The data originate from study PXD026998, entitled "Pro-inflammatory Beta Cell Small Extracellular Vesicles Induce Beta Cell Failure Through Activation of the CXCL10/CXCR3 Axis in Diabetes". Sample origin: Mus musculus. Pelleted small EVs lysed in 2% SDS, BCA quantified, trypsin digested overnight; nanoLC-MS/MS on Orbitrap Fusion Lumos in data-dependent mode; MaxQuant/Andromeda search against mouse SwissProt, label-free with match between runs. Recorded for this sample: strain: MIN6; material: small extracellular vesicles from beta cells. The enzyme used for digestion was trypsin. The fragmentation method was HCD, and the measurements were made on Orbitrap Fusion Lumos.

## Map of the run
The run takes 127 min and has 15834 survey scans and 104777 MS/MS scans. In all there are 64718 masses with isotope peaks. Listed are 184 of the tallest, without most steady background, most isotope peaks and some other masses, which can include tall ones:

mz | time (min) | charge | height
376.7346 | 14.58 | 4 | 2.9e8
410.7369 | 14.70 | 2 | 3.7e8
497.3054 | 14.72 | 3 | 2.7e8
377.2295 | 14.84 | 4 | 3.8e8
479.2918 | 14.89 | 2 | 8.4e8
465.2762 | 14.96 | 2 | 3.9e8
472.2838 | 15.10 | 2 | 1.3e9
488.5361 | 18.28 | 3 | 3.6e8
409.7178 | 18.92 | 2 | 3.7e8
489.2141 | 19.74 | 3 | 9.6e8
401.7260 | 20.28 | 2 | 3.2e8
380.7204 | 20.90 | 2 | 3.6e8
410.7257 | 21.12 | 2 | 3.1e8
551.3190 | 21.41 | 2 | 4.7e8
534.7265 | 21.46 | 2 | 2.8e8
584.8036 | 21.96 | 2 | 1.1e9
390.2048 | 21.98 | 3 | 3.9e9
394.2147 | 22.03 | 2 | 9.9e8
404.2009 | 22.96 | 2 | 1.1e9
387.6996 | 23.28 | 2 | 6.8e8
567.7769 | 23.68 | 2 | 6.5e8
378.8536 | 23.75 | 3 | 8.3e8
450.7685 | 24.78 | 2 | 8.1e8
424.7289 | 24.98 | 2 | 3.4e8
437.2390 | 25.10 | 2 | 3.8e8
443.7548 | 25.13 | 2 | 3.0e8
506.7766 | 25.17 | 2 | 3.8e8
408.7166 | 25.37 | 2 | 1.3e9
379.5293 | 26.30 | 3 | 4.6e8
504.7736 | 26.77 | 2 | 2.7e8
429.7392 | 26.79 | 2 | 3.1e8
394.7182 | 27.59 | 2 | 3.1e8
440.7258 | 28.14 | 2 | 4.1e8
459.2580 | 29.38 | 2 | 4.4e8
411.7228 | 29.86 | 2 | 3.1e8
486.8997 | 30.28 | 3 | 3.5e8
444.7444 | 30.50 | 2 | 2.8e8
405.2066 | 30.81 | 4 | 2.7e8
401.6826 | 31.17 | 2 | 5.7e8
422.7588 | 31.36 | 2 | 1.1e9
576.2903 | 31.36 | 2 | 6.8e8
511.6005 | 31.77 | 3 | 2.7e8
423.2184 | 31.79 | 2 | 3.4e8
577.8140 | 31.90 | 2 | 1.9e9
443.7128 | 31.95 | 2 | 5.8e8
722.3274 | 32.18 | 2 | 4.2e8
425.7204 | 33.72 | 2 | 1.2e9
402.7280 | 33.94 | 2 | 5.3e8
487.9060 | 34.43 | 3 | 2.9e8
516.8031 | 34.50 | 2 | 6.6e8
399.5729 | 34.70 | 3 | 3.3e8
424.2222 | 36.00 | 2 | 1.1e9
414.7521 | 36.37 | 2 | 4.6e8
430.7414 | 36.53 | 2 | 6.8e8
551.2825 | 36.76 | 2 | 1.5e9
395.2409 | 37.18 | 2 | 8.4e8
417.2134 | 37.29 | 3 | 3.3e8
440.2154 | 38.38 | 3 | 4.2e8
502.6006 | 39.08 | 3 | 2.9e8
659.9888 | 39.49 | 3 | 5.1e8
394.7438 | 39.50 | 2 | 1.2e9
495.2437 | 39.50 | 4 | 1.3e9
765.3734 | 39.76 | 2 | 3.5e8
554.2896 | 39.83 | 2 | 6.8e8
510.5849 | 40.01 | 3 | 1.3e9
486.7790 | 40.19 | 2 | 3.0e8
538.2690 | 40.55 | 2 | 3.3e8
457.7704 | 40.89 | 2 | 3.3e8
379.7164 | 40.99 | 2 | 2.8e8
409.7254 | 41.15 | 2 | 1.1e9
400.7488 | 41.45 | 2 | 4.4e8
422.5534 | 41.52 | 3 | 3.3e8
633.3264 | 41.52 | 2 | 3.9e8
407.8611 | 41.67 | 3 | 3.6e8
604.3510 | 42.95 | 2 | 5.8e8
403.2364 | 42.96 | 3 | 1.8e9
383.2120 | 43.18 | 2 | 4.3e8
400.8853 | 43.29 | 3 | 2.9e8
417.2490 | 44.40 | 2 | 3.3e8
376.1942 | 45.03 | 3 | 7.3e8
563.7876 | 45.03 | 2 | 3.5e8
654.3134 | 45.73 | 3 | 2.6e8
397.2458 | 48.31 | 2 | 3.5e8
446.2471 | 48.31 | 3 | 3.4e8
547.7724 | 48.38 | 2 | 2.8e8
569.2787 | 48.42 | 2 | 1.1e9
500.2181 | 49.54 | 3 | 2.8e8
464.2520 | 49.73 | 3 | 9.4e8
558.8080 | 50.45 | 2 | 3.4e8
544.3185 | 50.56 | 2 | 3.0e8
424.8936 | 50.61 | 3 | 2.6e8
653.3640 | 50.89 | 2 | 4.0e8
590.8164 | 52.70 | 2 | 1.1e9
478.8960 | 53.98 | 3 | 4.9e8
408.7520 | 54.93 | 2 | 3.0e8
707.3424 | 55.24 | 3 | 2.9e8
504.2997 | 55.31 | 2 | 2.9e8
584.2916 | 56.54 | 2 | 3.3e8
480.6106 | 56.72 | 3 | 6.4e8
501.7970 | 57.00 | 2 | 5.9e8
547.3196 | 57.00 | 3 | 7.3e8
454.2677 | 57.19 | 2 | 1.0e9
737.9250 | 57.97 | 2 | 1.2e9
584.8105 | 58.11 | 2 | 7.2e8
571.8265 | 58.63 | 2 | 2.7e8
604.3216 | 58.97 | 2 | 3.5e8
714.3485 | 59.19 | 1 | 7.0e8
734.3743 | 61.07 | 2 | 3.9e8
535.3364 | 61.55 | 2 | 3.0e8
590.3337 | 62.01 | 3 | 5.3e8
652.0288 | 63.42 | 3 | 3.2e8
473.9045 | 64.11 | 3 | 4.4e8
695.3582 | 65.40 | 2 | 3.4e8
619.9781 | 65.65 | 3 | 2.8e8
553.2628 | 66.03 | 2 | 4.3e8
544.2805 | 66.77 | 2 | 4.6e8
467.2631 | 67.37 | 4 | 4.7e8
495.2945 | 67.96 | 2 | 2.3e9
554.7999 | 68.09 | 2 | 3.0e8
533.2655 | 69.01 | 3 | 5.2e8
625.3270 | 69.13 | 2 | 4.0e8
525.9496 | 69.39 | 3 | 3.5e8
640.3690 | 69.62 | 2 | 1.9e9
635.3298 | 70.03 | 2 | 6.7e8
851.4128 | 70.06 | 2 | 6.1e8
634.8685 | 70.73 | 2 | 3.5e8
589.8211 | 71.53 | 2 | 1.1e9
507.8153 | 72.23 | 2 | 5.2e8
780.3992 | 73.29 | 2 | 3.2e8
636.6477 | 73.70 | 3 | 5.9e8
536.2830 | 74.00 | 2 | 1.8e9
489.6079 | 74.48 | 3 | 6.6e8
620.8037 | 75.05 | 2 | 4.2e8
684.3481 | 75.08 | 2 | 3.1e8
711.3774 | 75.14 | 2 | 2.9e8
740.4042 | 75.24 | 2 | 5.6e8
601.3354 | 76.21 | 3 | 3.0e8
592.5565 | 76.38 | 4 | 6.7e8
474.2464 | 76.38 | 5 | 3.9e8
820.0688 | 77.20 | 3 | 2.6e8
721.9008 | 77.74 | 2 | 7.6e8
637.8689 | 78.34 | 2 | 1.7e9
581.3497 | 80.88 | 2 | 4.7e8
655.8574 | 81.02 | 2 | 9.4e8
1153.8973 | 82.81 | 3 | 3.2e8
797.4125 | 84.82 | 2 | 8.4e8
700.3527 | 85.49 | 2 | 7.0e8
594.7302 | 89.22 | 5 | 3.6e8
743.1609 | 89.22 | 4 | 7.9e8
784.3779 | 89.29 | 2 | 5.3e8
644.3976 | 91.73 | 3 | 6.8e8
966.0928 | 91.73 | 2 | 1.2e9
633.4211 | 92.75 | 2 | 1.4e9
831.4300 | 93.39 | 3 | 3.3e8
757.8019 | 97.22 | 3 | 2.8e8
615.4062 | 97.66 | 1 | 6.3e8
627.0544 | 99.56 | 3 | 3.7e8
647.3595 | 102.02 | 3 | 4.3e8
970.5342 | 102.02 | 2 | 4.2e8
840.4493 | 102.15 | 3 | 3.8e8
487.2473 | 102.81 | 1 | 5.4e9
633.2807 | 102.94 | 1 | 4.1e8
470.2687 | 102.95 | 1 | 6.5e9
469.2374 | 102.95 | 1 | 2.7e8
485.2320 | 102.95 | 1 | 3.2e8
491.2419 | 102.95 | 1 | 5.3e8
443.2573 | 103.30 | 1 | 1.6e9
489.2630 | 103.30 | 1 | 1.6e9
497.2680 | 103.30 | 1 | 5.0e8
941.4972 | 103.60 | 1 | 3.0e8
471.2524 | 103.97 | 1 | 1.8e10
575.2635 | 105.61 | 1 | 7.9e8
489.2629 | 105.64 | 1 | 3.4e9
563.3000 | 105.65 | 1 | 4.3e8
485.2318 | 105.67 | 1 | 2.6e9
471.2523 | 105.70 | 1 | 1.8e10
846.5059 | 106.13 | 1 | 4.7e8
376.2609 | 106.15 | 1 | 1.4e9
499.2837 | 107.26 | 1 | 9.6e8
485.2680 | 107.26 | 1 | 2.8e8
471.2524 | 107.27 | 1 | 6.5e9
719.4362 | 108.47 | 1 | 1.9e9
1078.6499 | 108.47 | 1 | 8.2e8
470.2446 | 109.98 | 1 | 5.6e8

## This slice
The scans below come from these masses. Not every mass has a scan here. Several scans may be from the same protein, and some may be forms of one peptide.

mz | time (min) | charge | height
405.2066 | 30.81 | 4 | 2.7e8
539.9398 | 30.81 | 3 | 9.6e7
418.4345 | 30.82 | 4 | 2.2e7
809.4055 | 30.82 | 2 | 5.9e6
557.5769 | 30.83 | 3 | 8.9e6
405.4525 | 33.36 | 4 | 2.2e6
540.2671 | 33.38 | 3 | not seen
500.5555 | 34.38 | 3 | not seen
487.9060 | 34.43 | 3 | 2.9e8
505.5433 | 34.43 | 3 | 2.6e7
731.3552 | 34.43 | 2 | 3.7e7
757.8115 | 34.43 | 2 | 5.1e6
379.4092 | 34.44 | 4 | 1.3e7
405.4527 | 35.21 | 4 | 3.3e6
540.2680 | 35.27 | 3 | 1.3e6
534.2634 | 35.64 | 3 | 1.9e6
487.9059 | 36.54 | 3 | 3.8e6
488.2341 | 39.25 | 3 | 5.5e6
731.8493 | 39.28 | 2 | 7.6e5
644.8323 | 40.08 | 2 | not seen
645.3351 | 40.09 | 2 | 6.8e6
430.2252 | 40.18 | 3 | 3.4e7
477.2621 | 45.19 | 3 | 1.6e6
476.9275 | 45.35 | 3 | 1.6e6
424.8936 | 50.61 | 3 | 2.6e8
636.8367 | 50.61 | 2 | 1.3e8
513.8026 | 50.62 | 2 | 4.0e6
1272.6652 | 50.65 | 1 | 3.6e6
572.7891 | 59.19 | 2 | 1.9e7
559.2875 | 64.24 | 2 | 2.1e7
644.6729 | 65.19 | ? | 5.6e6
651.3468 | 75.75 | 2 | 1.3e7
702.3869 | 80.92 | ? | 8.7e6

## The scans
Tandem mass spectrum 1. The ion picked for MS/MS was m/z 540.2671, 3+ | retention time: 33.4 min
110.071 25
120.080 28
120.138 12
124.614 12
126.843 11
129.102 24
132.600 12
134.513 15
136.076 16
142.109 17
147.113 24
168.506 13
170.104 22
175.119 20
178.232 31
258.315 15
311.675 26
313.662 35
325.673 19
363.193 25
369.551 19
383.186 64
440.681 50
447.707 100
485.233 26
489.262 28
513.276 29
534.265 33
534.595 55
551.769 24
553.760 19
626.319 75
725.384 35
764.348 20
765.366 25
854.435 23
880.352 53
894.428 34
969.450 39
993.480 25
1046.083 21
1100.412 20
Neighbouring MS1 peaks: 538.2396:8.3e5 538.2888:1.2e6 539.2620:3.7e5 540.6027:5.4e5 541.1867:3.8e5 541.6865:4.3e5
Top hit: RN[Deamidated]QLHDEVHQWR - favoured; or RNQ[Deamidated]LHDEVHQWR - outside chance
The fragments leave the site open.
Protein: Neuroendocrine convertase 2 (Pcsk2, P21661)
Peaks accounted for, assuming the first: b7 2+ at 447.707, y4 at 626.319, b6 2+ at 383.186, precursor-NH3 3+ at 534.595, y7 at 969.450, y5 at 725.384, y4 2+ at 313.662, precursor-H2O 3+ at 534.265, b4 at 513.276, y3 at 489.262, y7 2+ at 485.233, b6 at 765.366, b8 at 993.480, imm(H) at 110.071, y5 2+ at 363.193, y6 at 854.435, y1 at 175.119, y8 2+ at 553.760, b5 2+ at 325.673

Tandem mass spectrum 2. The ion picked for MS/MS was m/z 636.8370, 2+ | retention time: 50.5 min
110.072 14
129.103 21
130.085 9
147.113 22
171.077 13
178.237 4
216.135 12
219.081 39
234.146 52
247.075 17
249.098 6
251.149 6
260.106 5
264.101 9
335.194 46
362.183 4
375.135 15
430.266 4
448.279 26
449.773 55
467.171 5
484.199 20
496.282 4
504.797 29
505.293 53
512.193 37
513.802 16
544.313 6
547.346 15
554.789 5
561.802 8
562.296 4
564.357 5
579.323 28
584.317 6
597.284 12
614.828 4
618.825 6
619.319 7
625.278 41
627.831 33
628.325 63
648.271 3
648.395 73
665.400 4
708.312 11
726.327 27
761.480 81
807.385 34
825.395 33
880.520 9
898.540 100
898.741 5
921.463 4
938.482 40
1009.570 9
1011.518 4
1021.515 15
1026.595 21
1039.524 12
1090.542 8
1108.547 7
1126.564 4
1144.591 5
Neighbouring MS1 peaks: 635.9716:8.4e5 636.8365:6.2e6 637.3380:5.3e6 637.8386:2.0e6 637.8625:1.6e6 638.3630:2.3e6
Top hit: DMQHLTVLTSK - secure
Protein: Neuroendocrine convertase 2 (Pcsk2, P21661)
Peaks accounted for: y8 at 898.540, y7 at 761.480, y6 at 648.395, precursor-NH3 2+ at 628.325, y8 2+ at 449.773, y9-NH3 2+ at 505.293, y2 at 234.146, y3 at 335.194, b5 at 625.278, b8 at 938.482, a2 at 219.081, b4 at 512.193, b7-H2O at 807.385, precursor-H2O 2+ at 627.831, b7 at 825.395, y9-H2O 2+ at 504.797, y10 2+ at 579.323, b6 at 726.327, y4 at 448.279, y1 at 147.113, y9 at 1026.595, y1-H2O at 129.103, a4 at 484.199, b2 at 247.075, y9 2+ at 513.802, b9-H2O at 1021.515, y5 at 547.346, b3 at 375.135, imm(H) at 110.072, y2-H2O at 216.135, b9 at 1039.524, a5 at 597.284, b6-H2O at 708.312, y1-NH3 at 130.085, y9-NH3 at 1009.570, b10-H2O at 1108.547, internal HL at 251.149, internal MQ at 260.106, b10 at 1126.564, y4-H2O at 430.266

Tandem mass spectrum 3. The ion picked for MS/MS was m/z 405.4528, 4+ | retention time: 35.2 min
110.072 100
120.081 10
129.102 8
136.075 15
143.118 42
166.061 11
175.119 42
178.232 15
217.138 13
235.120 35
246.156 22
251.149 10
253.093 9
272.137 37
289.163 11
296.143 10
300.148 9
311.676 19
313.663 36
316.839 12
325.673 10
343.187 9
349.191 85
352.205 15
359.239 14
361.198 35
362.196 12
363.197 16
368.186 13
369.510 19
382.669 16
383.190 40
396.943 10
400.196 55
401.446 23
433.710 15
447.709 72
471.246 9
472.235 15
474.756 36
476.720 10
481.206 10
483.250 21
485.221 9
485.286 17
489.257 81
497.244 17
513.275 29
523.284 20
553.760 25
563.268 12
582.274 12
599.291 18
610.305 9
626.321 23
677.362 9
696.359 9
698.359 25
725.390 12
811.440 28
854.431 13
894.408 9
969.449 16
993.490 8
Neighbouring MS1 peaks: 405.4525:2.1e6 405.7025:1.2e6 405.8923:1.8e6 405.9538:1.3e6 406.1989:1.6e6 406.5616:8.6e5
Top hit: RN[Deamidated]QLHDEVHQWR - probable
Protein: Neuroendocrine convertase 2 (Pcsk2, P21661)
Peaks accounted for: imm(H) at 110.072, y3 at 489.257, b7 2+ at 447.709, b3 at 400.196, y1 at 175.119, b6 2+ at 383.190, b2 at 272.137, y4 2+ at 313.663, y2 at 361.198, b4 at 513.275, y8 2+ at 553.760, y4 at 626.321, y8 3+ at 369.510, a4 at 485.286, b8 2+ at 497.244, y5 2+ at 363.197, y7 at 969.449, y3-NH3 at 472.235, y6 at 854.431, y5 at 725.390, y7-NH3 2+ at 476.720, internal HDEV at 481.206, b5 2+ at 325.673, internal LH at 251.149, b7 at 894.408, y2-H2O at 343.187, internal HD at 253.093, y3-H2O at 471.246, y9 2+ at 610.305, b8 at 993.490

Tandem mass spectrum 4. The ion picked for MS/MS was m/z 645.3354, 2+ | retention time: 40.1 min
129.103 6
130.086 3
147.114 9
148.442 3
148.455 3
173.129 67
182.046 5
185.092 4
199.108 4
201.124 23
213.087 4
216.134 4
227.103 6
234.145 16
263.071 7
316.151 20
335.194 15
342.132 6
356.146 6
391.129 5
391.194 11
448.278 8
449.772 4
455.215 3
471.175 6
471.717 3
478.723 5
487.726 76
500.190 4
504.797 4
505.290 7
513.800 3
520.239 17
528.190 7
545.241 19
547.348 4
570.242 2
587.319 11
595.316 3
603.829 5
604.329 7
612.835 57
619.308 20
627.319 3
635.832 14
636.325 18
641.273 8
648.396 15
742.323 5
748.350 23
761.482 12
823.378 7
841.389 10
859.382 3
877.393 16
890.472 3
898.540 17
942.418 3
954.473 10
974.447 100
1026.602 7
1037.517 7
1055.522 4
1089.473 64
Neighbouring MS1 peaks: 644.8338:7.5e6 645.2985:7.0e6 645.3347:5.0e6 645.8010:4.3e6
Top hit: DM[Oxidation]QHLTVLTSK picked at isotope +1 - secure
Protein: Neuroendocrine convertase 2 (Pcsk2, P21661)
Peaks accounted for: precursor-CH4SO 2+ at 612.835, precursor-NH3 2+ at 636.325, y8 at 898.540, y2 at 234.145, y3 at 335.194, y6 at 648.396, precursor-H2O 2+ at 635.832, y7 at 761.482, y10 2+ at 587.319, b8 at 954.473, b7 at 841.389, y1 at 147.114, b5 at 641.273, y4 at 448.278, y9 at 1026.602, b2 at 263.071, b9-H2O at 1037.517, b7-H2O at 823.378, b4 at 528.190, y9-NH3 2+ at 505.290, y1-H2O at 129.103, b3 at 391.129, b6 at 742.323, a4 at 500.190, y9-H2O 2+ at 504.797, b9 at 1055.522, y8 2+ at 449.772, y5 at 547.348, y2-H2O at 216.134, y9 2+ at 513.800, b8-CH4SO at 890.472, y1-NH3 at 130.086

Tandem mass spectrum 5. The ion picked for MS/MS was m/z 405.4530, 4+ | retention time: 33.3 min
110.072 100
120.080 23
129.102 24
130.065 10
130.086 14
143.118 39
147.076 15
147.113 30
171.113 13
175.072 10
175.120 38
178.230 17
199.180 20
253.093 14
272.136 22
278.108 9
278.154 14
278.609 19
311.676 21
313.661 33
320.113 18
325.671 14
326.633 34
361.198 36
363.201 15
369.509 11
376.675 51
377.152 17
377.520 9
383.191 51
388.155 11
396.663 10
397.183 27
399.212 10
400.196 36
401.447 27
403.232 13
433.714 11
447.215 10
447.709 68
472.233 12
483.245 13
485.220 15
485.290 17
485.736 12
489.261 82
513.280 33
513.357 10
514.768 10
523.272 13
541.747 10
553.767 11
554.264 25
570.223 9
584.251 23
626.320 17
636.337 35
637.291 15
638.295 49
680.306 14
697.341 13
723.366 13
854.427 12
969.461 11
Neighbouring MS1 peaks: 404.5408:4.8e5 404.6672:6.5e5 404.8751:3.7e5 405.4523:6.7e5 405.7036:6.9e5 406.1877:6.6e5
Same precursor as scan 3, but 2 min earlier. Shared peaks include scan 3's y3, y4, y4 2+, y5 2+, y6, y7, y8 2+ and y8 3+.
Top hit: RN[Deamidated]QLHDEVHQWR - probable
Protein: Neuroendocrine convertase 2 (Pcsk2, P21661)
Peaks accounted for: imm(H) at 110.072, y3 at 489.261, b7 2+ at 447.709, b6 2+ at 383.191, y1 at 175.120, y2 at 361.198, b3 at 400.196, b4 at 513.280, y4 2+ at 313.661, b2 at 272.136, y4 at 626.320, y5 2+ at 363.201, b5 2+ at 325.671, internal HD at 253.093, y3-NH3 at 472.233, y6 at 854.427, y8 3+ at 369.509, y7 at 969.461, y8 2+ at 553.767, b9 3+ at 377.520

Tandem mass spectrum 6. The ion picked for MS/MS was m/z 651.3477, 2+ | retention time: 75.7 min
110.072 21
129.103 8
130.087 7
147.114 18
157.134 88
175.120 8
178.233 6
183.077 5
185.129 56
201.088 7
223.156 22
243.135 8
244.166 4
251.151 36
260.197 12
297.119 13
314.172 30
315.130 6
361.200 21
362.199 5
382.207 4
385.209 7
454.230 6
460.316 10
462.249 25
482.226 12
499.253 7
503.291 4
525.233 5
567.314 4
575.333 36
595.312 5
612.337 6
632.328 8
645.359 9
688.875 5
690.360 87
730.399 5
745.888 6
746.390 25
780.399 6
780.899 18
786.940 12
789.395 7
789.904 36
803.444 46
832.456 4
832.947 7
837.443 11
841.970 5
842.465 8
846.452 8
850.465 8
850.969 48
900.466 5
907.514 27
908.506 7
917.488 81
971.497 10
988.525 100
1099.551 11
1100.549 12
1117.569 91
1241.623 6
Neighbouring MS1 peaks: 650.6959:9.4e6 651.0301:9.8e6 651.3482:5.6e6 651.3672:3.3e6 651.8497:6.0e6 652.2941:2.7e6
Top hit: ALEANLDLTWR - secure
Protein: Neuroendocrine convertase 2 (Pcsk2, P21661)
Peaks accounted for: y8 at 988.525, y9 at 1117.569, a2 at 157.134, y5 at 690.360, y7 at 917.488, b2 at 185.129, y6 at 803.444, y4 at 575.333, b3 at 314.172, y3 at 462.249, y2 at 361.200, internal EAN-H2O at 297.119, y9-NH3 at 1100.549, b5-NH3 at 482.226, y9-H2O at 1099.551, y8-NH3 at 971.497, y1 at 175.120, internal LE at 243.135, b4 at 385.209, internal EA at 201.088, b5 at 499.253, internal EAN at 315.130, b6 at 612.337, b6-NH3 at 595.312, y7-NH3 at 900.466, internal EA-H2O at 183.077

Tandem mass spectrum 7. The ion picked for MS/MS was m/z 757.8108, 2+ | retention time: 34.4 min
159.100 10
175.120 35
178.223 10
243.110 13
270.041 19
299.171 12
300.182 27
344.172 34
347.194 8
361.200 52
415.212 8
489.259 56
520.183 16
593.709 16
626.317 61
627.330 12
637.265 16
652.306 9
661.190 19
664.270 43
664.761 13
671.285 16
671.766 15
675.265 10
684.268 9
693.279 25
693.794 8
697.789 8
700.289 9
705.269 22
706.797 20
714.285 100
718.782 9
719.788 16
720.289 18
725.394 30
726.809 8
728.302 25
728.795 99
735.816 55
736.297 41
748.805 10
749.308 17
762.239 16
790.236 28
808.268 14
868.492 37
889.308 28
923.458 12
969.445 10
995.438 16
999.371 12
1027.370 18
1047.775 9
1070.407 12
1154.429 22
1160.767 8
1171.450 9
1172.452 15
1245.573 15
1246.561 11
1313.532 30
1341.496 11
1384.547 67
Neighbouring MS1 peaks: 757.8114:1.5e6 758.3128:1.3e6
Compared with scan 3, the neutral mass is about 104.18 Da lighter. Shared peaks include that scan's y1, y2, y3, y4 and y5. Moved by the same mass: scan 3's b7 to 790.236 (b6 here), b8 to 889.308 (b7 here).
Top hit: NQLHDEVHQWR and an iron(III) ion in place of three protons (+52.911 Da), position not fixed by the fragments - probable
Protein: Neuroendocrine convertase 2 (Pcsk2, P21661)
Peaks accounted for: y4 at 626.317, y3 at 489.259, y2 at 361.200, y1 at 175.120, y2-NH3 at 344.172, y5 at 725.394, b6 at 790.236, b7 at 889.308, b9 at 1154.429, b5 at 661.190, precursor-H2O 2+ isotope at 749.308, a6 at 762.239, b2 at 243.110, precursor-H2O 2+ at 748.805

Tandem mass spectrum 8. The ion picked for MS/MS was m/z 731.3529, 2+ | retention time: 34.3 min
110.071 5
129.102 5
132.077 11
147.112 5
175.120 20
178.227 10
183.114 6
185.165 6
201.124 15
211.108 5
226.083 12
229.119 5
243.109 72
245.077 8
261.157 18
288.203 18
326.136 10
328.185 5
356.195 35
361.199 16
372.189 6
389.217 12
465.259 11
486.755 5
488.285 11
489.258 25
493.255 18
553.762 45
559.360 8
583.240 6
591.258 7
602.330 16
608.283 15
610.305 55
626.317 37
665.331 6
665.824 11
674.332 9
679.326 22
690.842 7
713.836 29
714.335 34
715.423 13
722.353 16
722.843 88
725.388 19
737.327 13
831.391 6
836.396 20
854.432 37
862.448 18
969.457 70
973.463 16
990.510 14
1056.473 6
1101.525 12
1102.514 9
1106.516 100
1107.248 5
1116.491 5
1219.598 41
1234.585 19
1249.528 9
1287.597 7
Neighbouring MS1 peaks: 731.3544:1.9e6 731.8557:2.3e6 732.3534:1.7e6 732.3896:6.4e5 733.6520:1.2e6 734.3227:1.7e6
Relative to scan 7, the neutral mass is about 52.92 Da lighter. Recurring here: scan 7's b2, y1, y2, y3, y4 and y5. Shifted by that mass: that scan's b5 to 608.283, b6 to 737.327, b7 to 836.396, b9 to 1101.525.
Top hit: NQLHDEVHQWR - secure
Protein: Neuroendocrine convertase 2 (Pcsk2, P21661)
Peaks accounted for: y8 at 1106.516, precursor-NH3 2+ at 722.843, b2 at 243.109, y7 at 969.457, y9 2+ at 610.305, y8 2+ at 553.762, y9 at 1219.598, y4 at 626.317, y6 at 854.432, b3 at 356.195, y3 at 489.258, y1 at 175.120, b7 at 836.396, y5 at 725.388, b4 at 493.255, b8 at 973.463, precursor-H2O 2+ at 722.353, y2 at 361.199, internal EV-CO at 201.124, b5 at 608.283, b6 at 737.327, b2-NH3 at 226.083, b9 at 1101.525, y10-NH3 2+ at 665.824, a4 at 465.259, y10 2+ at 674.332, internal DE at 245.077, b5-NH3 at 591.258, b10 at 1287.597, y10-H2O 2+ at 665.331, imm(H) at 110.071, internal EV at 229.119, internal EV-H2O at 211.108

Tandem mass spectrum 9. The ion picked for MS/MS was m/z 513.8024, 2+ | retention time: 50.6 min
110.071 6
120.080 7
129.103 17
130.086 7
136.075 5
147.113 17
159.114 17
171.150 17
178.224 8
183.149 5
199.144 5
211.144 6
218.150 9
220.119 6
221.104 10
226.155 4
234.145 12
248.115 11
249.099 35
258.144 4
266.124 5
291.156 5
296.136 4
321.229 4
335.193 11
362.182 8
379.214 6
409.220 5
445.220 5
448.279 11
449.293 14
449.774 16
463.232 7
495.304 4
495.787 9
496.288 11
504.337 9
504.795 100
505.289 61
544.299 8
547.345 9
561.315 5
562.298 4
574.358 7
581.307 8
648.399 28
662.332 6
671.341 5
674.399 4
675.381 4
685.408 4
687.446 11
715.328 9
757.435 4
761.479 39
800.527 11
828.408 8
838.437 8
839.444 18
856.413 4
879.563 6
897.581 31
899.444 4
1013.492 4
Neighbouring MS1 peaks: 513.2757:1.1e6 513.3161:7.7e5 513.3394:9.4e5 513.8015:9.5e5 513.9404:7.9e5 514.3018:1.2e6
Compared with scan 2, the neutral mass is about 246.07 Da lighter. The two peak together, so the shorter may have broken off the longer in the ion source. Shared peaks include that scan's y1, y2, y3, y4, y5, y6, y7 and y8 2+. Moved by the same mass: scan 2's b4 to 266.124 (b2 here), b5 to 379.214 (b3 here).
Top hit: QHLTVLTSK - secure
Protein: Neuroendocrine convertase 2 (Pcsk2, P21661)
Peaks accounted for: precursor-H2O 2+ at 504.795, precursor-NH3 2+ at 505.289, y7 at 761.479, b2-NH3 at 249.099, y6 at 648.399, y1-H2O at 129.103, y1 at 147.113, y8 2+ at 449.774, y2 at 234.145, b2-H2O at 248.115, y3 at 335.193, y4 at 448.279, y5 at 547.345, b3-NH3 at 362.182, b4-NH3 at 463.232, y1-NH3 at 130.086, imm(H) at 110.071, b3 at 379.214, b2 at 266.124, b5-H2O at 561.315, b6-NH3 at 675.381, b5-NH3 at 562.298, b6-H2O at 674.399

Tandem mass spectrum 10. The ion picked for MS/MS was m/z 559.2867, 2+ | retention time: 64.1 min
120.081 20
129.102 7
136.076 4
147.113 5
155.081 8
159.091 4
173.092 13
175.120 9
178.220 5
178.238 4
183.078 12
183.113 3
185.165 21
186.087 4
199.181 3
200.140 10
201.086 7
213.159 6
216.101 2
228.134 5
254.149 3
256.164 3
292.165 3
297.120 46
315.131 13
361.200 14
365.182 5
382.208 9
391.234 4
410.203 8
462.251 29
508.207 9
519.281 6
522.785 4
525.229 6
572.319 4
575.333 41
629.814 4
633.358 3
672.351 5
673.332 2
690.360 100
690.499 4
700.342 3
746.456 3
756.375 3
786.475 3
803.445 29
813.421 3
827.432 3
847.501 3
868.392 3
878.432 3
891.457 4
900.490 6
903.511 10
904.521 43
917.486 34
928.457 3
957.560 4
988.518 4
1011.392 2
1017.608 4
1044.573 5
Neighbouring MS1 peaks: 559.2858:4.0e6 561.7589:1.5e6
Compared with scan 6, this peptide measures about 184.12 Da lighter. Shared peaks include that scan's y1, y2, y3, y4, y5, y6, y7 and y8. Moved by the same mass: that scan's b4 to 201.086 (b2 here), b5 to 315.131 (b3 here).
Top hit: EANLDLTWR - secure
Protein: Neuroendocrine convertase 2 (Pcsk2, P21661)
Peaks accounted for: y5 at 690.360, b3-H2O at 297.120, y4 at 575.333, y7 at 917.486, y6 at 803.445, y3 at 462.251, y2 at 361.200, b3 at 315.131, a2 at 173.092, b2-H2O at 183.078, internal NL-CO at 200.140, y1 at 175.120, b4-H2O at 410.203, b2 at 201.086, b5-H2O at 525.229, y5-H2O at 672.351, internal NL at 228.134, internal AN at 186.087, y8 at 988.518, imm(W) at 159.091, y5-NH3 at 673.332

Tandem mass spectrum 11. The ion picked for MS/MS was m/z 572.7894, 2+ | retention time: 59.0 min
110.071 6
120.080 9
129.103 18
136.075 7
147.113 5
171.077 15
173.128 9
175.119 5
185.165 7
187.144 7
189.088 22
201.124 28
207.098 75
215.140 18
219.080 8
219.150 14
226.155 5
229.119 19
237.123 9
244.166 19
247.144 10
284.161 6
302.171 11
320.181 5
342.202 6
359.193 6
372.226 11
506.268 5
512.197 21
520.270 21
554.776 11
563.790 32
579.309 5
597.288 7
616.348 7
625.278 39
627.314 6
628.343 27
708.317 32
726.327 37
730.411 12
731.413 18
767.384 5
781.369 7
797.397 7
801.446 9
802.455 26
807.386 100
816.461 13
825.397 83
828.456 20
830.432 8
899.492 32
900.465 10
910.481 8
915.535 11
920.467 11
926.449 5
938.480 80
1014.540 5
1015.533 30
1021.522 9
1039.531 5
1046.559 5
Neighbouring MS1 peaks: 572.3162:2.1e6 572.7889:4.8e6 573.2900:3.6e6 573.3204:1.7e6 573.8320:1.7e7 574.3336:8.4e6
Against scan 2, the neutral mass is about 128.10 Da lighter. The peaks in common include scan 2's b4, b5, b6, b7, b8 and b9. Moved by the same mass: scan 2's y3 to 207.098 (y2 here), y4 to 320.181 (y3 here).
Top hit: DMQHLTVLTS - secure
Protein: Neuroendocrine convertase 2 (Pcsk2, P21661)
Peaks accounted for: b7-H2O at 807.386, b7 at 825.397, b8 at 938.480, y2 at 207.098, b5 at 625.278, b6 at 726.327, b6-H2O at 708.317, precursor-H2O 2+ at 563.790, internal TV at 201.124, y2-H2O at 189.088, b4 at 512.197, b9 2+ at 520.270, internal LT at 215.140, y3-H2O at 302.171, b8-H2O at 920.467, b9-H2O at 1021.522, internal TV-CO at 173.128, a8 at 910.481, a2 at 219.080, a5 at 597.288, internal LT-CO at 187.144, a7 at 797.397, imm(H) at 110.071, b9 at 1039.531, y3 at 320.181, y9-H2O 2+ at 506.268

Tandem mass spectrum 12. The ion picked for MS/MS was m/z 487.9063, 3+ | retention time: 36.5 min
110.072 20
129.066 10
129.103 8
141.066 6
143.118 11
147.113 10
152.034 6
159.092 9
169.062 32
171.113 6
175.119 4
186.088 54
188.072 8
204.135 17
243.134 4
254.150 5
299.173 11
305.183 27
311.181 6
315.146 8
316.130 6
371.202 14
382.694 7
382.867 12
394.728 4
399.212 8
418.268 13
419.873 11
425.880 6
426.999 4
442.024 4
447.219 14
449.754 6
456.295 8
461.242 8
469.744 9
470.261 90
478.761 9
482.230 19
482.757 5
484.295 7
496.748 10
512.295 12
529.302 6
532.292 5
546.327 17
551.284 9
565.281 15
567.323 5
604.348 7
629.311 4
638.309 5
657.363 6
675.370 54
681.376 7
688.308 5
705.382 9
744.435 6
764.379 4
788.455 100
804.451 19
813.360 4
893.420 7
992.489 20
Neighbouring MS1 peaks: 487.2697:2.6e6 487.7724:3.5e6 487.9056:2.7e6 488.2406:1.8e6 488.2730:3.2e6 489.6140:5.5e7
Top hit: RNQLHDEVHQW - secure
Protein: Neuroendocrine convertase 2 (Pcsk2, P21661)
Peaks accounted for: b8 at 992.489, imm(H) at 110.072, precursor-NH3 3+ at 482.230, b9 2+ at 565.281, b7 2+ at 447.219, b4 at 512.295, b8 2+ at 496.748, imm(W) at 159.092, y2-H2O at 315.146, b3 at 399.212, b6 2+ at 382.694, b7 at 893.420, y2-NH3 at 316.130, b6 at 764.379, b10 2+ at 629.311, y6 at 813.360

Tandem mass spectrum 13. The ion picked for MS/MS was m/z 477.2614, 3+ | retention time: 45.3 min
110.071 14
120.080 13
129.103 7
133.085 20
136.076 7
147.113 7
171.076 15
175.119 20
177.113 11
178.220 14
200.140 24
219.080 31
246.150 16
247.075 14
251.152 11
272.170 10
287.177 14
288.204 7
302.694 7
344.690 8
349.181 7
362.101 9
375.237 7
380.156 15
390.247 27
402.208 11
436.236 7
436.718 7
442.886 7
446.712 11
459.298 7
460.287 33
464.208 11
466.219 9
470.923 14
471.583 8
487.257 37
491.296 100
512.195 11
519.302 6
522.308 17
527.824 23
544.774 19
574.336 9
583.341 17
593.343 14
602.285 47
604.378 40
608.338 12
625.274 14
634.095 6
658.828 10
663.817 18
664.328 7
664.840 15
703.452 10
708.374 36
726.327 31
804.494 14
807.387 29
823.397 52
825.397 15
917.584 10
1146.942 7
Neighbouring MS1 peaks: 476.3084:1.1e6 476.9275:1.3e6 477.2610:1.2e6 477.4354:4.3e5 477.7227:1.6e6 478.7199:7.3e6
Top hit: DMQHLTVLTSKR picked at isotope +1 - secure
Protein: Neuroendocrine convertase 2 (Pcsk2, P21661)
Peaks accounted for: y4 at 491.296, y5 at 604.378, a2 at 219.080, b6 at 726.327, b7-H2O at 807.387, y3 at 390.247, y9 2+ at 527.824, y1 at 175.119, y10-NH3 2+ at 583.341, y4 2+ at 246.150, b7 at 825.397, b5 at 625.274, imm(H) at 110.071, precursor-H2O 3+ at 470.923, y7 at 804.494, b2 at 247.075, internal HL at 251.152, b4 at 512.195, y6 at 703.452, y8 at 917.584, y8 2+ at 459.298, y5 2+ at 302.694, y9-NH3 2+ at 519.302

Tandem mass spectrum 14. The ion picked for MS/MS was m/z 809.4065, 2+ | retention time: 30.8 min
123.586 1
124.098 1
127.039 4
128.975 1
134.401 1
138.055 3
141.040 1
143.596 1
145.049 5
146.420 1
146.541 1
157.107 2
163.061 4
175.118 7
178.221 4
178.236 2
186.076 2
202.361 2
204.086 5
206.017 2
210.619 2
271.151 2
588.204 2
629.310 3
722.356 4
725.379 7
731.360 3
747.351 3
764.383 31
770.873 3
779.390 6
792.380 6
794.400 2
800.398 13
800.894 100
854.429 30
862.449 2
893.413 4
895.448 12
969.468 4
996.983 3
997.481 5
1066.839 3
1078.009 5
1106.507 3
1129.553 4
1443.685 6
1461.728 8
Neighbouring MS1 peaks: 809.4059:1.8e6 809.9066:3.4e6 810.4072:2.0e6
Compared with scan 3, the neutral mass is about 0.98 Da lighter. Shared peaks include scan 3's y1, y5, y6 and y7. Moved by the same mass: scan 3's b2 to 271.151, b7 to 893.413.
Top hit: RNQLHDEVHQWR - secure
Protein: Neuroendocrine convertase 2 (Pcsk2, P21661)
Peaks accounted for: precursor-NH3 2+ at 800.894, b6 at 764.383, y6 at 854.429, precursor-H2O 2+ at 800.398, y5 at 725.379, y1 at 175.118, b11 at 1443.685, b11 2+ at 722.356, b7 at 893.413, b9 at 1129.553, y7 at 969.468, b10 2+ at 629.310, y8 at 1106.507, y11 2+ at 731.360, b6-NH3 at 747.351, y1-H2O at 157.107, b2 at 271.151

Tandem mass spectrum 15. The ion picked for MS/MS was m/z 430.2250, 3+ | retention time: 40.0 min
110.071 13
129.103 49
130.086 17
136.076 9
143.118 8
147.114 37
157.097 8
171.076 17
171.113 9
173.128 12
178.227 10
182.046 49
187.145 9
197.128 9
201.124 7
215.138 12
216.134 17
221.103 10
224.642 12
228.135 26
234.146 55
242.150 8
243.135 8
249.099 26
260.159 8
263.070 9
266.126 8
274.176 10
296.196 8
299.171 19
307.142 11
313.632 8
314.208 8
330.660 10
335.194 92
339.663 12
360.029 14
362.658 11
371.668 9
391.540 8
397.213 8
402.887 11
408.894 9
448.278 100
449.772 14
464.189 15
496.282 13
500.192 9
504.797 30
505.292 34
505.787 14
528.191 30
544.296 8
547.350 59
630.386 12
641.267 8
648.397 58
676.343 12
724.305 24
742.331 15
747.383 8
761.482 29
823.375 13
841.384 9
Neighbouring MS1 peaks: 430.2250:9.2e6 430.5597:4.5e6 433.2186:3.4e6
Compared with scan 2, this peptide measures about 15.99 Da heavier. Recurring here: that scan's y1, y2, y3, y4, y5, y6, y7 and y8 2+. Shifted by that mass: that scan's b2 to 263.070, b4 to 528.191, b5 to 641.267, b6 to 742.331, b7 to 841.384.
Top hit: DM[Oxidation]QHLTVLTSK - secure
Protein: Neuroendocrine convertase 2 (Pcsk2, P21661)
Peaks accounted for: y4 at 448.278, y3 at 335.194, y5 at 547.350, y6 at 648.397, y2 at 234.146, y1-H2O at 129.103, y1 at 147.114, y9-NH3 2+ at 505.292, y9-H2O 2+ at 504.797, b4 at 528.191, y7 at 761.482, b6-H2O at 724.305, y2-H2O at 216.134, y1-NH3 at 130.086, b6 at 742.331, b4-CH4SO at 464.189, y8 2+ at 449.772, imm(H) at 110.071, b7-H2O at 823.375, internal TV-CO at 173.128, internal LT at 215.138, y6-H2O at 630.386, y4 2+ at 224.642, b6-H2O 2+ at 362.658, y5 2+ at 274.176, b2 at 263.070, a4 at 500.192, precursor-CH4SO 3+ at 408.894, b7 at 841.384, b6 2+ at 371.668, internal LT-H2O at 197.128, internal LT-CO at 187.145, internal LTV at 314.208, internal QH at 266.126, b5 at 641.267, internal LTV-H2O at 296.196, internal TV at 201.124

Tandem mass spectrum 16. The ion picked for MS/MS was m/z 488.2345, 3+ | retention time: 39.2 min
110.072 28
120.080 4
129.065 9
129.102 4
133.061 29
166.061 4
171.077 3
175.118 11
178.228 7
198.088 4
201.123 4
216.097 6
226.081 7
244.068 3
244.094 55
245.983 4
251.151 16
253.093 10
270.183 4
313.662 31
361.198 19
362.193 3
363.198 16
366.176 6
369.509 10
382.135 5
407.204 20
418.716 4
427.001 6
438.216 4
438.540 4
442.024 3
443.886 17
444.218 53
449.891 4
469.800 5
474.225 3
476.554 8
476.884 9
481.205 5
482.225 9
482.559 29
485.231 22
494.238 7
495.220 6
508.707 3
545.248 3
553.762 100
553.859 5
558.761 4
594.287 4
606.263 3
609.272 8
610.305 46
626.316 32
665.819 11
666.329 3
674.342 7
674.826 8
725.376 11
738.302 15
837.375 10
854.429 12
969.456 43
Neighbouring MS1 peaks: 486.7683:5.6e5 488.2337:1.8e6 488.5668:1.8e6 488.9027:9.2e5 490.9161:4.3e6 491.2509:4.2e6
Against scan 8, the neutral mass is about 0.99 Da heavier. Recurring here: that scan's y1, y2, y4, y6, y7, y8 2+ and y9 2+. Shifted by that mass: scan 8's b2 to 244.094, b4 to 494.238, b6 to 738.302, b7 to 837.375.
Top hit: N[Deamidated]QLHDEVHQWR - favoured; or NQ[Deamidated]LHDEVHQWR - outside chance
The fragments leave the site open.
Protein: Neuroendocrine convertase 2 (Pcsk2, P21661)
Peaks accounted for, assuming the first: y8 2+ at 553.762, b2 at 244.094, y9 2+ at 610.305, y7 at 969.456, y4 at 626.316, y4 2+ at 313.662, precursor-NH3 3+ at 482.559, imm(H) at 110.072, y7 2+ at 485.231, y9 3+ at 407.204, y2 at 361.198, y5 2+ at 363.198, internal LH at 251.151, b6 at 738.302, y6 at 854.429, y10-NH3 2+ at 665.819, y1 at 175.118, b7 at 837.375, y8 3+ at 369.509, internal HD at 253.093, precursor-H2O 3+ at 482.225, b4 at 494.238, b2-H2O at 226.081, a2 at 216.097, internal LHD at 366.176, internal LHDE at 495.220, internal HDE at 382.135, internal HDEV at 481.205, y10 3+ at 449.891, y6-H2O 2+ at 418.716, y8-NH3 2+ at 545.248

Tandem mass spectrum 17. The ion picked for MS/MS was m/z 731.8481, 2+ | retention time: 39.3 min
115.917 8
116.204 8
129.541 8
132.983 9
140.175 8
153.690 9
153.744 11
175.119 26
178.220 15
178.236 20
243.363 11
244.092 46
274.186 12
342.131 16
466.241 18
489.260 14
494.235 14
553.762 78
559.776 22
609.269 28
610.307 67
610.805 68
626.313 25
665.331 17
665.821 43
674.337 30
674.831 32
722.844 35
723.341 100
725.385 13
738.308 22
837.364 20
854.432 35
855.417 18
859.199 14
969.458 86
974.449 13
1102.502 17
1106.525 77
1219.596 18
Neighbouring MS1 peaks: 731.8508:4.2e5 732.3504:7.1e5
Compared with scan 8, this peptide measures about 0.99 Da heavier. Shared peaks include that scan's y5, y6, y7, y8, y8 2+, y9, y9 2+ and y10 2+. Shifted by that mass: scan 8's b4 to 494.235, b5 to 609.269, b6 to 738.308, b8 to 974.449, b9 to 1102.502.
Top hit: N[Deamidated]QLHDEVHQWR - probable
Protein: Neuroendocrine convertase 2 (Pcsk2, P21661)
Peaks accounted for: precursor-NH3 2+ at 723.341, y7 at 969.458, y8 2+ at 553.762, y8 at 1106.525, y9 2+ isotope at 610.805, y9 2+ at 610.307, b2 at 244.092, y10-NH3 2+ at 665.821, y6 at 854.432, precursor-H2O 2+ at 722.844, y10 2+ at 674.337, b5 at 609.269, y1 at 175.119, y4 at 626.313, b6 at 738.308, b7 at 837.364, a4 at 466.241, y9 at 1219.596, b9 at 1102.502, y10-H2O 2+ at 665.331, y3 at 489.260, b4 at 494.235, y5 at 725.385, b8 at 974.449

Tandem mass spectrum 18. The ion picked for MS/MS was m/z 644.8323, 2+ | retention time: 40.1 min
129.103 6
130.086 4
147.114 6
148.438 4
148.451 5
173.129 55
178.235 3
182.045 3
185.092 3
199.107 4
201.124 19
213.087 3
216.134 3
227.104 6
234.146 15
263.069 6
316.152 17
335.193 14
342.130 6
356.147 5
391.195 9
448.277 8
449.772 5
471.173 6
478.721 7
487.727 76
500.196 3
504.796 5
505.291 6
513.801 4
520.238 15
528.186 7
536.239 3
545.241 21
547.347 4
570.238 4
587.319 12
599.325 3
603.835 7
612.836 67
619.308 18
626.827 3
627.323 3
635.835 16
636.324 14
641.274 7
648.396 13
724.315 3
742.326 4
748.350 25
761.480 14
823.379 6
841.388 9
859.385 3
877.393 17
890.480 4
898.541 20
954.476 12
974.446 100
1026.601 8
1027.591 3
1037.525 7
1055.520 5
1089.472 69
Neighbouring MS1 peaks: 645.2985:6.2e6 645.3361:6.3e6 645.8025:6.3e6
The same neutral mass as scan 15, in a different charge state and at about the same time. Shared peaks include scan 15's y1, y2, y3, y4, y5, y6, y7 and y8 2+.
Top hit: DM[Oxidation]QHLTVLTSK - secure
Protein: Neuroendocrine convertase 2 (Pcsk2, P21661)
Peaks accounted for: precursor-CH4SO 2+ at 612.836, y8 at 898.541, precursor-H2O 2+ at 635.835, y2 at 234.146, precursor-NH3 2+ at 636.324, y3 at 335.193, y7 at 761.480, y6 at 648.396, y10 2+ at 587.319, b8 at 954.476, b7 at 841.388, y9 at 1026.601, y4 at 448.277, b4 at 528.186, b9-H2O at 1037.525, b5 at 641.274, y9-NH3 2+ at 505.291, y1 at 147.114, y1-H2O at 129.103, b2 at 263.069, b7-H2O at 823.379, y8 2+ at 449.772, y9-H2O 2+ at 504.796, b9 at 1055.520, y5 at 547.347, b6 at 742.326, b8-CH4SO at 890.480, y9 2+ at 513.801, y1-NH3 at 130.086, y2-H2O at 216.134, b6-H2O at 724.315, a4 at 500.196
Likely also present: SIDPEEVESRE/2 at m/z 645.30, with b2 at 201.124, b3 at 316.152, y3 at 391.195, y4 at 520.238, y5 at 619.308, y6 at 748.350, y7 at 877.393, y8 at 974.446, y9 at 1089.472

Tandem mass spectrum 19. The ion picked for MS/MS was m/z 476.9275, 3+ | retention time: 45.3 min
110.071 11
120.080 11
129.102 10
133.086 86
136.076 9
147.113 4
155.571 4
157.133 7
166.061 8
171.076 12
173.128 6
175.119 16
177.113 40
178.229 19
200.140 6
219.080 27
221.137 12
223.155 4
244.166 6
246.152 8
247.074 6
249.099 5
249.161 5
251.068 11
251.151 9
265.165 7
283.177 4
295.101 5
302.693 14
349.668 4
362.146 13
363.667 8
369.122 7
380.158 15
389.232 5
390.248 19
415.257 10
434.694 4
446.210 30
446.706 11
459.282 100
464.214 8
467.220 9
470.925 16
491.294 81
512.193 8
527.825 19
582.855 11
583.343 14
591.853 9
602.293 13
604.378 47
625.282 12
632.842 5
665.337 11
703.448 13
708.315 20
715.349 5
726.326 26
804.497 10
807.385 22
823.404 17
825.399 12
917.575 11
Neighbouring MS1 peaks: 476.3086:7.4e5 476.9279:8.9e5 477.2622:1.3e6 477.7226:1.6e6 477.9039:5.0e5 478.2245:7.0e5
Compared with scan 2, the neutral mass is about 156.10 Da heavier. The peaks in common include that scan's b2, b4, b5, b6 and b7. Shifted by that mass: scan 2's y2 to 390.248 (y3 here), y3 to 491.294 (y4 here), y4 to 604.378 (y5 here), y5 to 703.448 (y6 here), y6 to 804.497 (y7 here).
Top hit: DMQHLTVLTSKR - secure
Protein: Neuroendocrine convertase 2 (Pcsk2, P21661)
Peaks accounted for: y4 at 491.294, y5 at 604.378, a2 at 219.080, b6 at 726.326, b7-H2O at 807.385, b6-H2O at 708.315, y3 at 390.248, y9 2+ at 527.825, y1 at 175.119, precursor-H2O 3+ at 470.925, y10-NH3 2+ at 583.343, y5 2+ at 302.693, y6 at 703.448, b5 at 625.282, b7 at 825.399, y10-H2O 2+ at 582.855, imm(H) at 110.071, y8 at 917.575, y7 at 804.497, internal TVLT at 415.257, y10 2+ at 591.853, internal HL at 251.151, y4 2+ at 246.152, b4 at 512.193, b6 2+ at 363.667, b2 at 247.074, internal HL-CO at 223.155

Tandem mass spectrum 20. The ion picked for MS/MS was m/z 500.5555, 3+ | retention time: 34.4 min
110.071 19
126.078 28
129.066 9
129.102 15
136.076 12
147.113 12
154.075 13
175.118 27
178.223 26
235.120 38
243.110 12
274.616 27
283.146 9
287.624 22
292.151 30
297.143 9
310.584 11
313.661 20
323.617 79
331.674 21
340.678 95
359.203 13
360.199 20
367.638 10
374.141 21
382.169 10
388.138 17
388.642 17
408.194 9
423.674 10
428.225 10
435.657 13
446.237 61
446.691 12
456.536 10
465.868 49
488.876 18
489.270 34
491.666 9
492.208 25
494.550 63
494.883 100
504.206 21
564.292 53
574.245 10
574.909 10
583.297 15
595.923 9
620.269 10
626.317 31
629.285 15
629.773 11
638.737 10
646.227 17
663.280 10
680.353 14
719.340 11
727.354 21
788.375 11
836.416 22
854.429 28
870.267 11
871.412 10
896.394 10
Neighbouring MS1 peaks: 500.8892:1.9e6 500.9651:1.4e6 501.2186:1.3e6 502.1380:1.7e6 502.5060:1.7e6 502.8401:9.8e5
Against scan 8, this peptide measures about 37.95 Da heavier. The peaks in common include scan 8's b2, y1, y4 and y6. Moved by the same mass: that scan's b5 to 646.227.
Top hit: NQLHDEVHQWR with a calcium ion in place of two protons (+37.947 Da) (unlocalised) - probable
Protein: Neuroendocrine convertase 2 (Pcsk2, P21661)
Peaks accounted for: precursor-NH3 3+ at 494.883, b5 2+ at 323.617, precursor-H2O 3+ at 494.550, y4 at 626.317, y6 at 854.429, y1 at 175.118, y6-H2O at 836.416, y7 2+ at 504.206, y4 2+ at 313.661, imm(H) at 110.071, b6 2+ at 388.138, b5 at 646.227, b2 at 243.110, y9-H2O 2+ at 620.269

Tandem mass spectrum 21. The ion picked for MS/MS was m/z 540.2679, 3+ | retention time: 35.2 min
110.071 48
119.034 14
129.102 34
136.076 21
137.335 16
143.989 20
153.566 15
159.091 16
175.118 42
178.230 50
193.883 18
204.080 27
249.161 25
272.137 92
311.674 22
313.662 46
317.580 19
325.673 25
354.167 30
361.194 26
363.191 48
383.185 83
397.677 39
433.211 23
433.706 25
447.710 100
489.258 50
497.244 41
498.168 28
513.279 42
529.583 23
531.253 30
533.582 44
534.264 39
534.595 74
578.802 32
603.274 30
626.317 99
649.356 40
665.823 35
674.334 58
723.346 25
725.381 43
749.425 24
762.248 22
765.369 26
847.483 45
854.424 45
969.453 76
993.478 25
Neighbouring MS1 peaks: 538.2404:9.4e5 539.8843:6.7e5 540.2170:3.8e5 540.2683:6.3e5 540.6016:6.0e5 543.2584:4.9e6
Same neutral mass as scan 3, at another charge and at about the same time. Shared peaks include scan 3's y2, y3, y4, y4 2+, y5, y5 2+, y6 and y7.
Top hit: RN[Deamidated]QLHDEVHQWR - secure
Protein: Neuroendocrine convertase 2 (Pcsk2, P21661)
Peaks accounted for: b7 2+ at 447.710, y4 at 626.317, b2 at 272.137, b6 2+ at 383.185, y7 at 969.453, precursor-NH3 3+ at 534.595, y10 2+ at 674.334, y3 at 489.258, imm(H) at 110.071, y5 2+ at 363.191, y4 2+ at 313.662, y6 at 854.424, y5 at 725.381, b4 at 513.279, y1 at 175.118, b8 2+ at 497.244, precursor-H2O 3+ at 534.264, y10-NH3 2+ at 665.823, y2 at 361.194, b6 at 765.369, y11-NH3 2+ at 723.346, b5 2+ at 325.673, b8 at 993.478, imm(W) at 159.091

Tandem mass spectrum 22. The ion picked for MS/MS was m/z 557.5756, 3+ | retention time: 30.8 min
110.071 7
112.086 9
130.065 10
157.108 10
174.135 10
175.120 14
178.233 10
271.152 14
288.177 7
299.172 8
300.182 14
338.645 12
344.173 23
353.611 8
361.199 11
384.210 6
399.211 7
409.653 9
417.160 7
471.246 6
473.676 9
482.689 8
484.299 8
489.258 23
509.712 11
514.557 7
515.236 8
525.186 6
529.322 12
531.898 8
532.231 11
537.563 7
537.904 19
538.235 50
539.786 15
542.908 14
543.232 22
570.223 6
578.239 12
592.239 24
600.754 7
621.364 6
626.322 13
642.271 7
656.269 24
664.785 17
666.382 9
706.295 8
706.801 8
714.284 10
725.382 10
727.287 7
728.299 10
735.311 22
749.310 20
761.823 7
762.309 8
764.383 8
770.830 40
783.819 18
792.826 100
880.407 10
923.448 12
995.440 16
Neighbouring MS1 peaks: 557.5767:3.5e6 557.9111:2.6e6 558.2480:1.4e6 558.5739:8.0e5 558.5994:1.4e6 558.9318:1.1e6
Relative to scan 14, the neutral mass is about 52.91 Da heavier. Recurring here: that scan's b2, y1 and y5.
Top hit: RNQLHDEVHQWR with an iron(III) ion in place of three protons (+52.911 Da); the site is not settled - probable
Protein: Neuroendocrine convertase 2 (Pcsk2, P21661)
Peaks accounted for: y2-NH3 at 344.173, y3 at 489.258, y1 at 175.120, b2 at 271.152, y4 at 626.322, y2 at 361.199, y1-H2O at 157.108, y5 at 725.382, b7 2+ at 473.676, imm(R-NH3) at 112.086, imm(H) at 110.071, b3 at 399.211, y3-H2O at 471.246

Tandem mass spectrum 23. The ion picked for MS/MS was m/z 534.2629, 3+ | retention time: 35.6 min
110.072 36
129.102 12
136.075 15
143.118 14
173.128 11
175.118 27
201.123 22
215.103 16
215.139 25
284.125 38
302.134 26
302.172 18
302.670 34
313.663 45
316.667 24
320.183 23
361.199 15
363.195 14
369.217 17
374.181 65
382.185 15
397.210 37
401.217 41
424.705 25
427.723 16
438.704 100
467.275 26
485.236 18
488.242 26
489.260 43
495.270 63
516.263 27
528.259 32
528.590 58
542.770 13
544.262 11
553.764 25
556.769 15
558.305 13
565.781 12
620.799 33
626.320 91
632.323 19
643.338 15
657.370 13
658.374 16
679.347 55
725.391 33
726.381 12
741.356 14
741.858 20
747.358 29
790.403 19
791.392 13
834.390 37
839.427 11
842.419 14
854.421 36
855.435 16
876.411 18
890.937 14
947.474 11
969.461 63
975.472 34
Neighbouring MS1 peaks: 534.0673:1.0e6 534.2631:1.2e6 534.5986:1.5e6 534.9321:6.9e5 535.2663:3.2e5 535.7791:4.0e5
Compared with scan 14, this peptide measures about 17.03 Da lighter. Shared peaks include scan 14's y1, y5, y6 and y7. Shifted by that mass, divided by the ion's charge: scan 14's b6 to 747.358, b10 2+ to 620.799.
Top hit: RN[Ammonia-loss]QLHDEVHQWR - uncertain; or RNQ[Ammonia-loss]LHDEVHQWR - outside chance
The fragments leave the site open.
Protein: Neuroendocrine convertase 2 (Pcsk2, P21661), if the peptide is right
Peaks accounted for, assuming the first: b7 2+ at 438.704, y4 at 626.320, b6 2+ at 374.181, b4 at 495.270, y7 at 969.461, precursor-NH3 3+ at 528.590, y4 2+ at 313.663, y3 at 489.260, imm(H) at 110.072, y6 at 854.421, b8 at 975.472, b10 2+ at 620.799, y5 at 725.391, precursor-H2O 3+ at 528.259, b6 at 747.358, y1 at 175.118, b8 2+ at 488.242, a4 at 467.275, y8 2+ at 553.764, b5 2+ at 316.667, b5 at 632.323, y7 2+ at 485.236, b7 at 876.411, y6 2+ at 427.723, b3 at 382.185, y2 at 361.199, b9 2+ at 556.769, y5 2+ at 363.195, a8 at 947.474

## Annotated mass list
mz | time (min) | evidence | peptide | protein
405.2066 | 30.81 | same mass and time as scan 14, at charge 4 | RNQLHDEVHQWR | Pcsk2
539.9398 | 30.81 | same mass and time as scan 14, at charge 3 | RNQLHDEVHQWR | Pcsk2
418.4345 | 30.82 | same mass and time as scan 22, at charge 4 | RNQLHDEVHQWR + an iron(III) ion in place of three protons (+52.911 Da) (site open) | Pcsk2
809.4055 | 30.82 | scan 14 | RNQLHDEVHQWR | Pcsk2
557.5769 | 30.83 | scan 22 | RNQLHDEVHQWR with an iron(III) ion in place of three protons (+52.911 Da); the site is not settled | Pcsk2
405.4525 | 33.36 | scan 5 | RN[Deamidated]QLHDEVHQWR | Pcsk2
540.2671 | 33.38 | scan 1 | RN[Deamidated]QLHDEVHQWR (site uncertain) | Pcsk2
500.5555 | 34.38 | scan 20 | NQLHDEVHQWR with a calcium ion in place of two protons (+37.947 Da); the site is not settled | Pcsk2
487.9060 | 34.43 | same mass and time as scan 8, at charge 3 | NQLHDEVHQWR | Pcsk2
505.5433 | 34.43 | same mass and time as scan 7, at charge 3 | NQLHDEVHQWR plus an iron(III) ion in place of three protons (+52.911 Da), site not determined | Pcsk2
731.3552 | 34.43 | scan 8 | NQLHDEVHQWR | Pcsk2
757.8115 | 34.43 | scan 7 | NQLHDEVHQWR and an iron(III) ion in place of three protons (+52.911 Da), position not fixed by the fragments | Pcsk2
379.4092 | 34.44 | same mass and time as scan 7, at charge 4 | NQLHDEVHQWR plus an iron(III) ion in place of three protons (+52.911 Da), site not determined | Pcsk2
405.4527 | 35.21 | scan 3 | RN[Deamidated]QLHDEVHQWR | Pcsk2
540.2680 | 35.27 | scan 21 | RN[Deamidated]QLHDEVHQWR | Pcsk2
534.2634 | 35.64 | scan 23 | RN[Ammonia-loss]QLHDEVHQWR (uncertain) | Pcsk2, if the peptide is right
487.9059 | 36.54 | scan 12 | RNQLHDEVHQW | Pcsk2
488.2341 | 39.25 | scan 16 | N[Deamidated]QLHDEVHQWR (site uncertain) | Pcsk2
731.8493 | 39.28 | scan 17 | N[Deamidated]QLHDEVHQWR | Pcsk2
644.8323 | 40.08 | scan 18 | DM[Oxidation]QHLTVLTSK | Pcsk2
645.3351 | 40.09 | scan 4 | DM[Oxidation]QHLTVLTSK picked at isotope +1 | Pcsk2
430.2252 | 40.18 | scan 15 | DM[Oxidation]QHLTVLTSK | Pcsk2
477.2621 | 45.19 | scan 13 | DMQHLTVLTSKR picked at isotope +1 | Pcsk2
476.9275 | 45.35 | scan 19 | DMQHLTVLTSKR | Pcsk2
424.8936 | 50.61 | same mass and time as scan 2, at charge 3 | DMQHLTVLTSK | Pcsk2
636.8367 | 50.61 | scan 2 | DMQHLTVLTSK | Pcsk2
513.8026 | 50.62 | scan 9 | QHLTVLTSK | Pcsk2
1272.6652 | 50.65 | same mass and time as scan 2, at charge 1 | DMQHLTVLTSK | Pcsk2
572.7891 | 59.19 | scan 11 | DMQHLTVLTS | Pcsk2
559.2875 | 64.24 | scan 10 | EANLDLTWR | Pcsk2
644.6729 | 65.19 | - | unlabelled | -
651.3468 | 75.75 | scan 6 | ALEANLDLTWR | Pcsk2
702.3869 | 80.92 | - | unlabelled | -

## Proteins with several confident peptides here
- Scans 1, 2, 3, 4, 5, 6, 7, 8, 9, 10, 11, 12, 13, 14, 15, 16, 17, 18, 19, 20, 21 and 22: 9 peptides of Neuroendocrine convertase 2 (Pcsk2, P21661). These scans cover residues 396-429 of its 637 residues. Scan 23 may belong here too.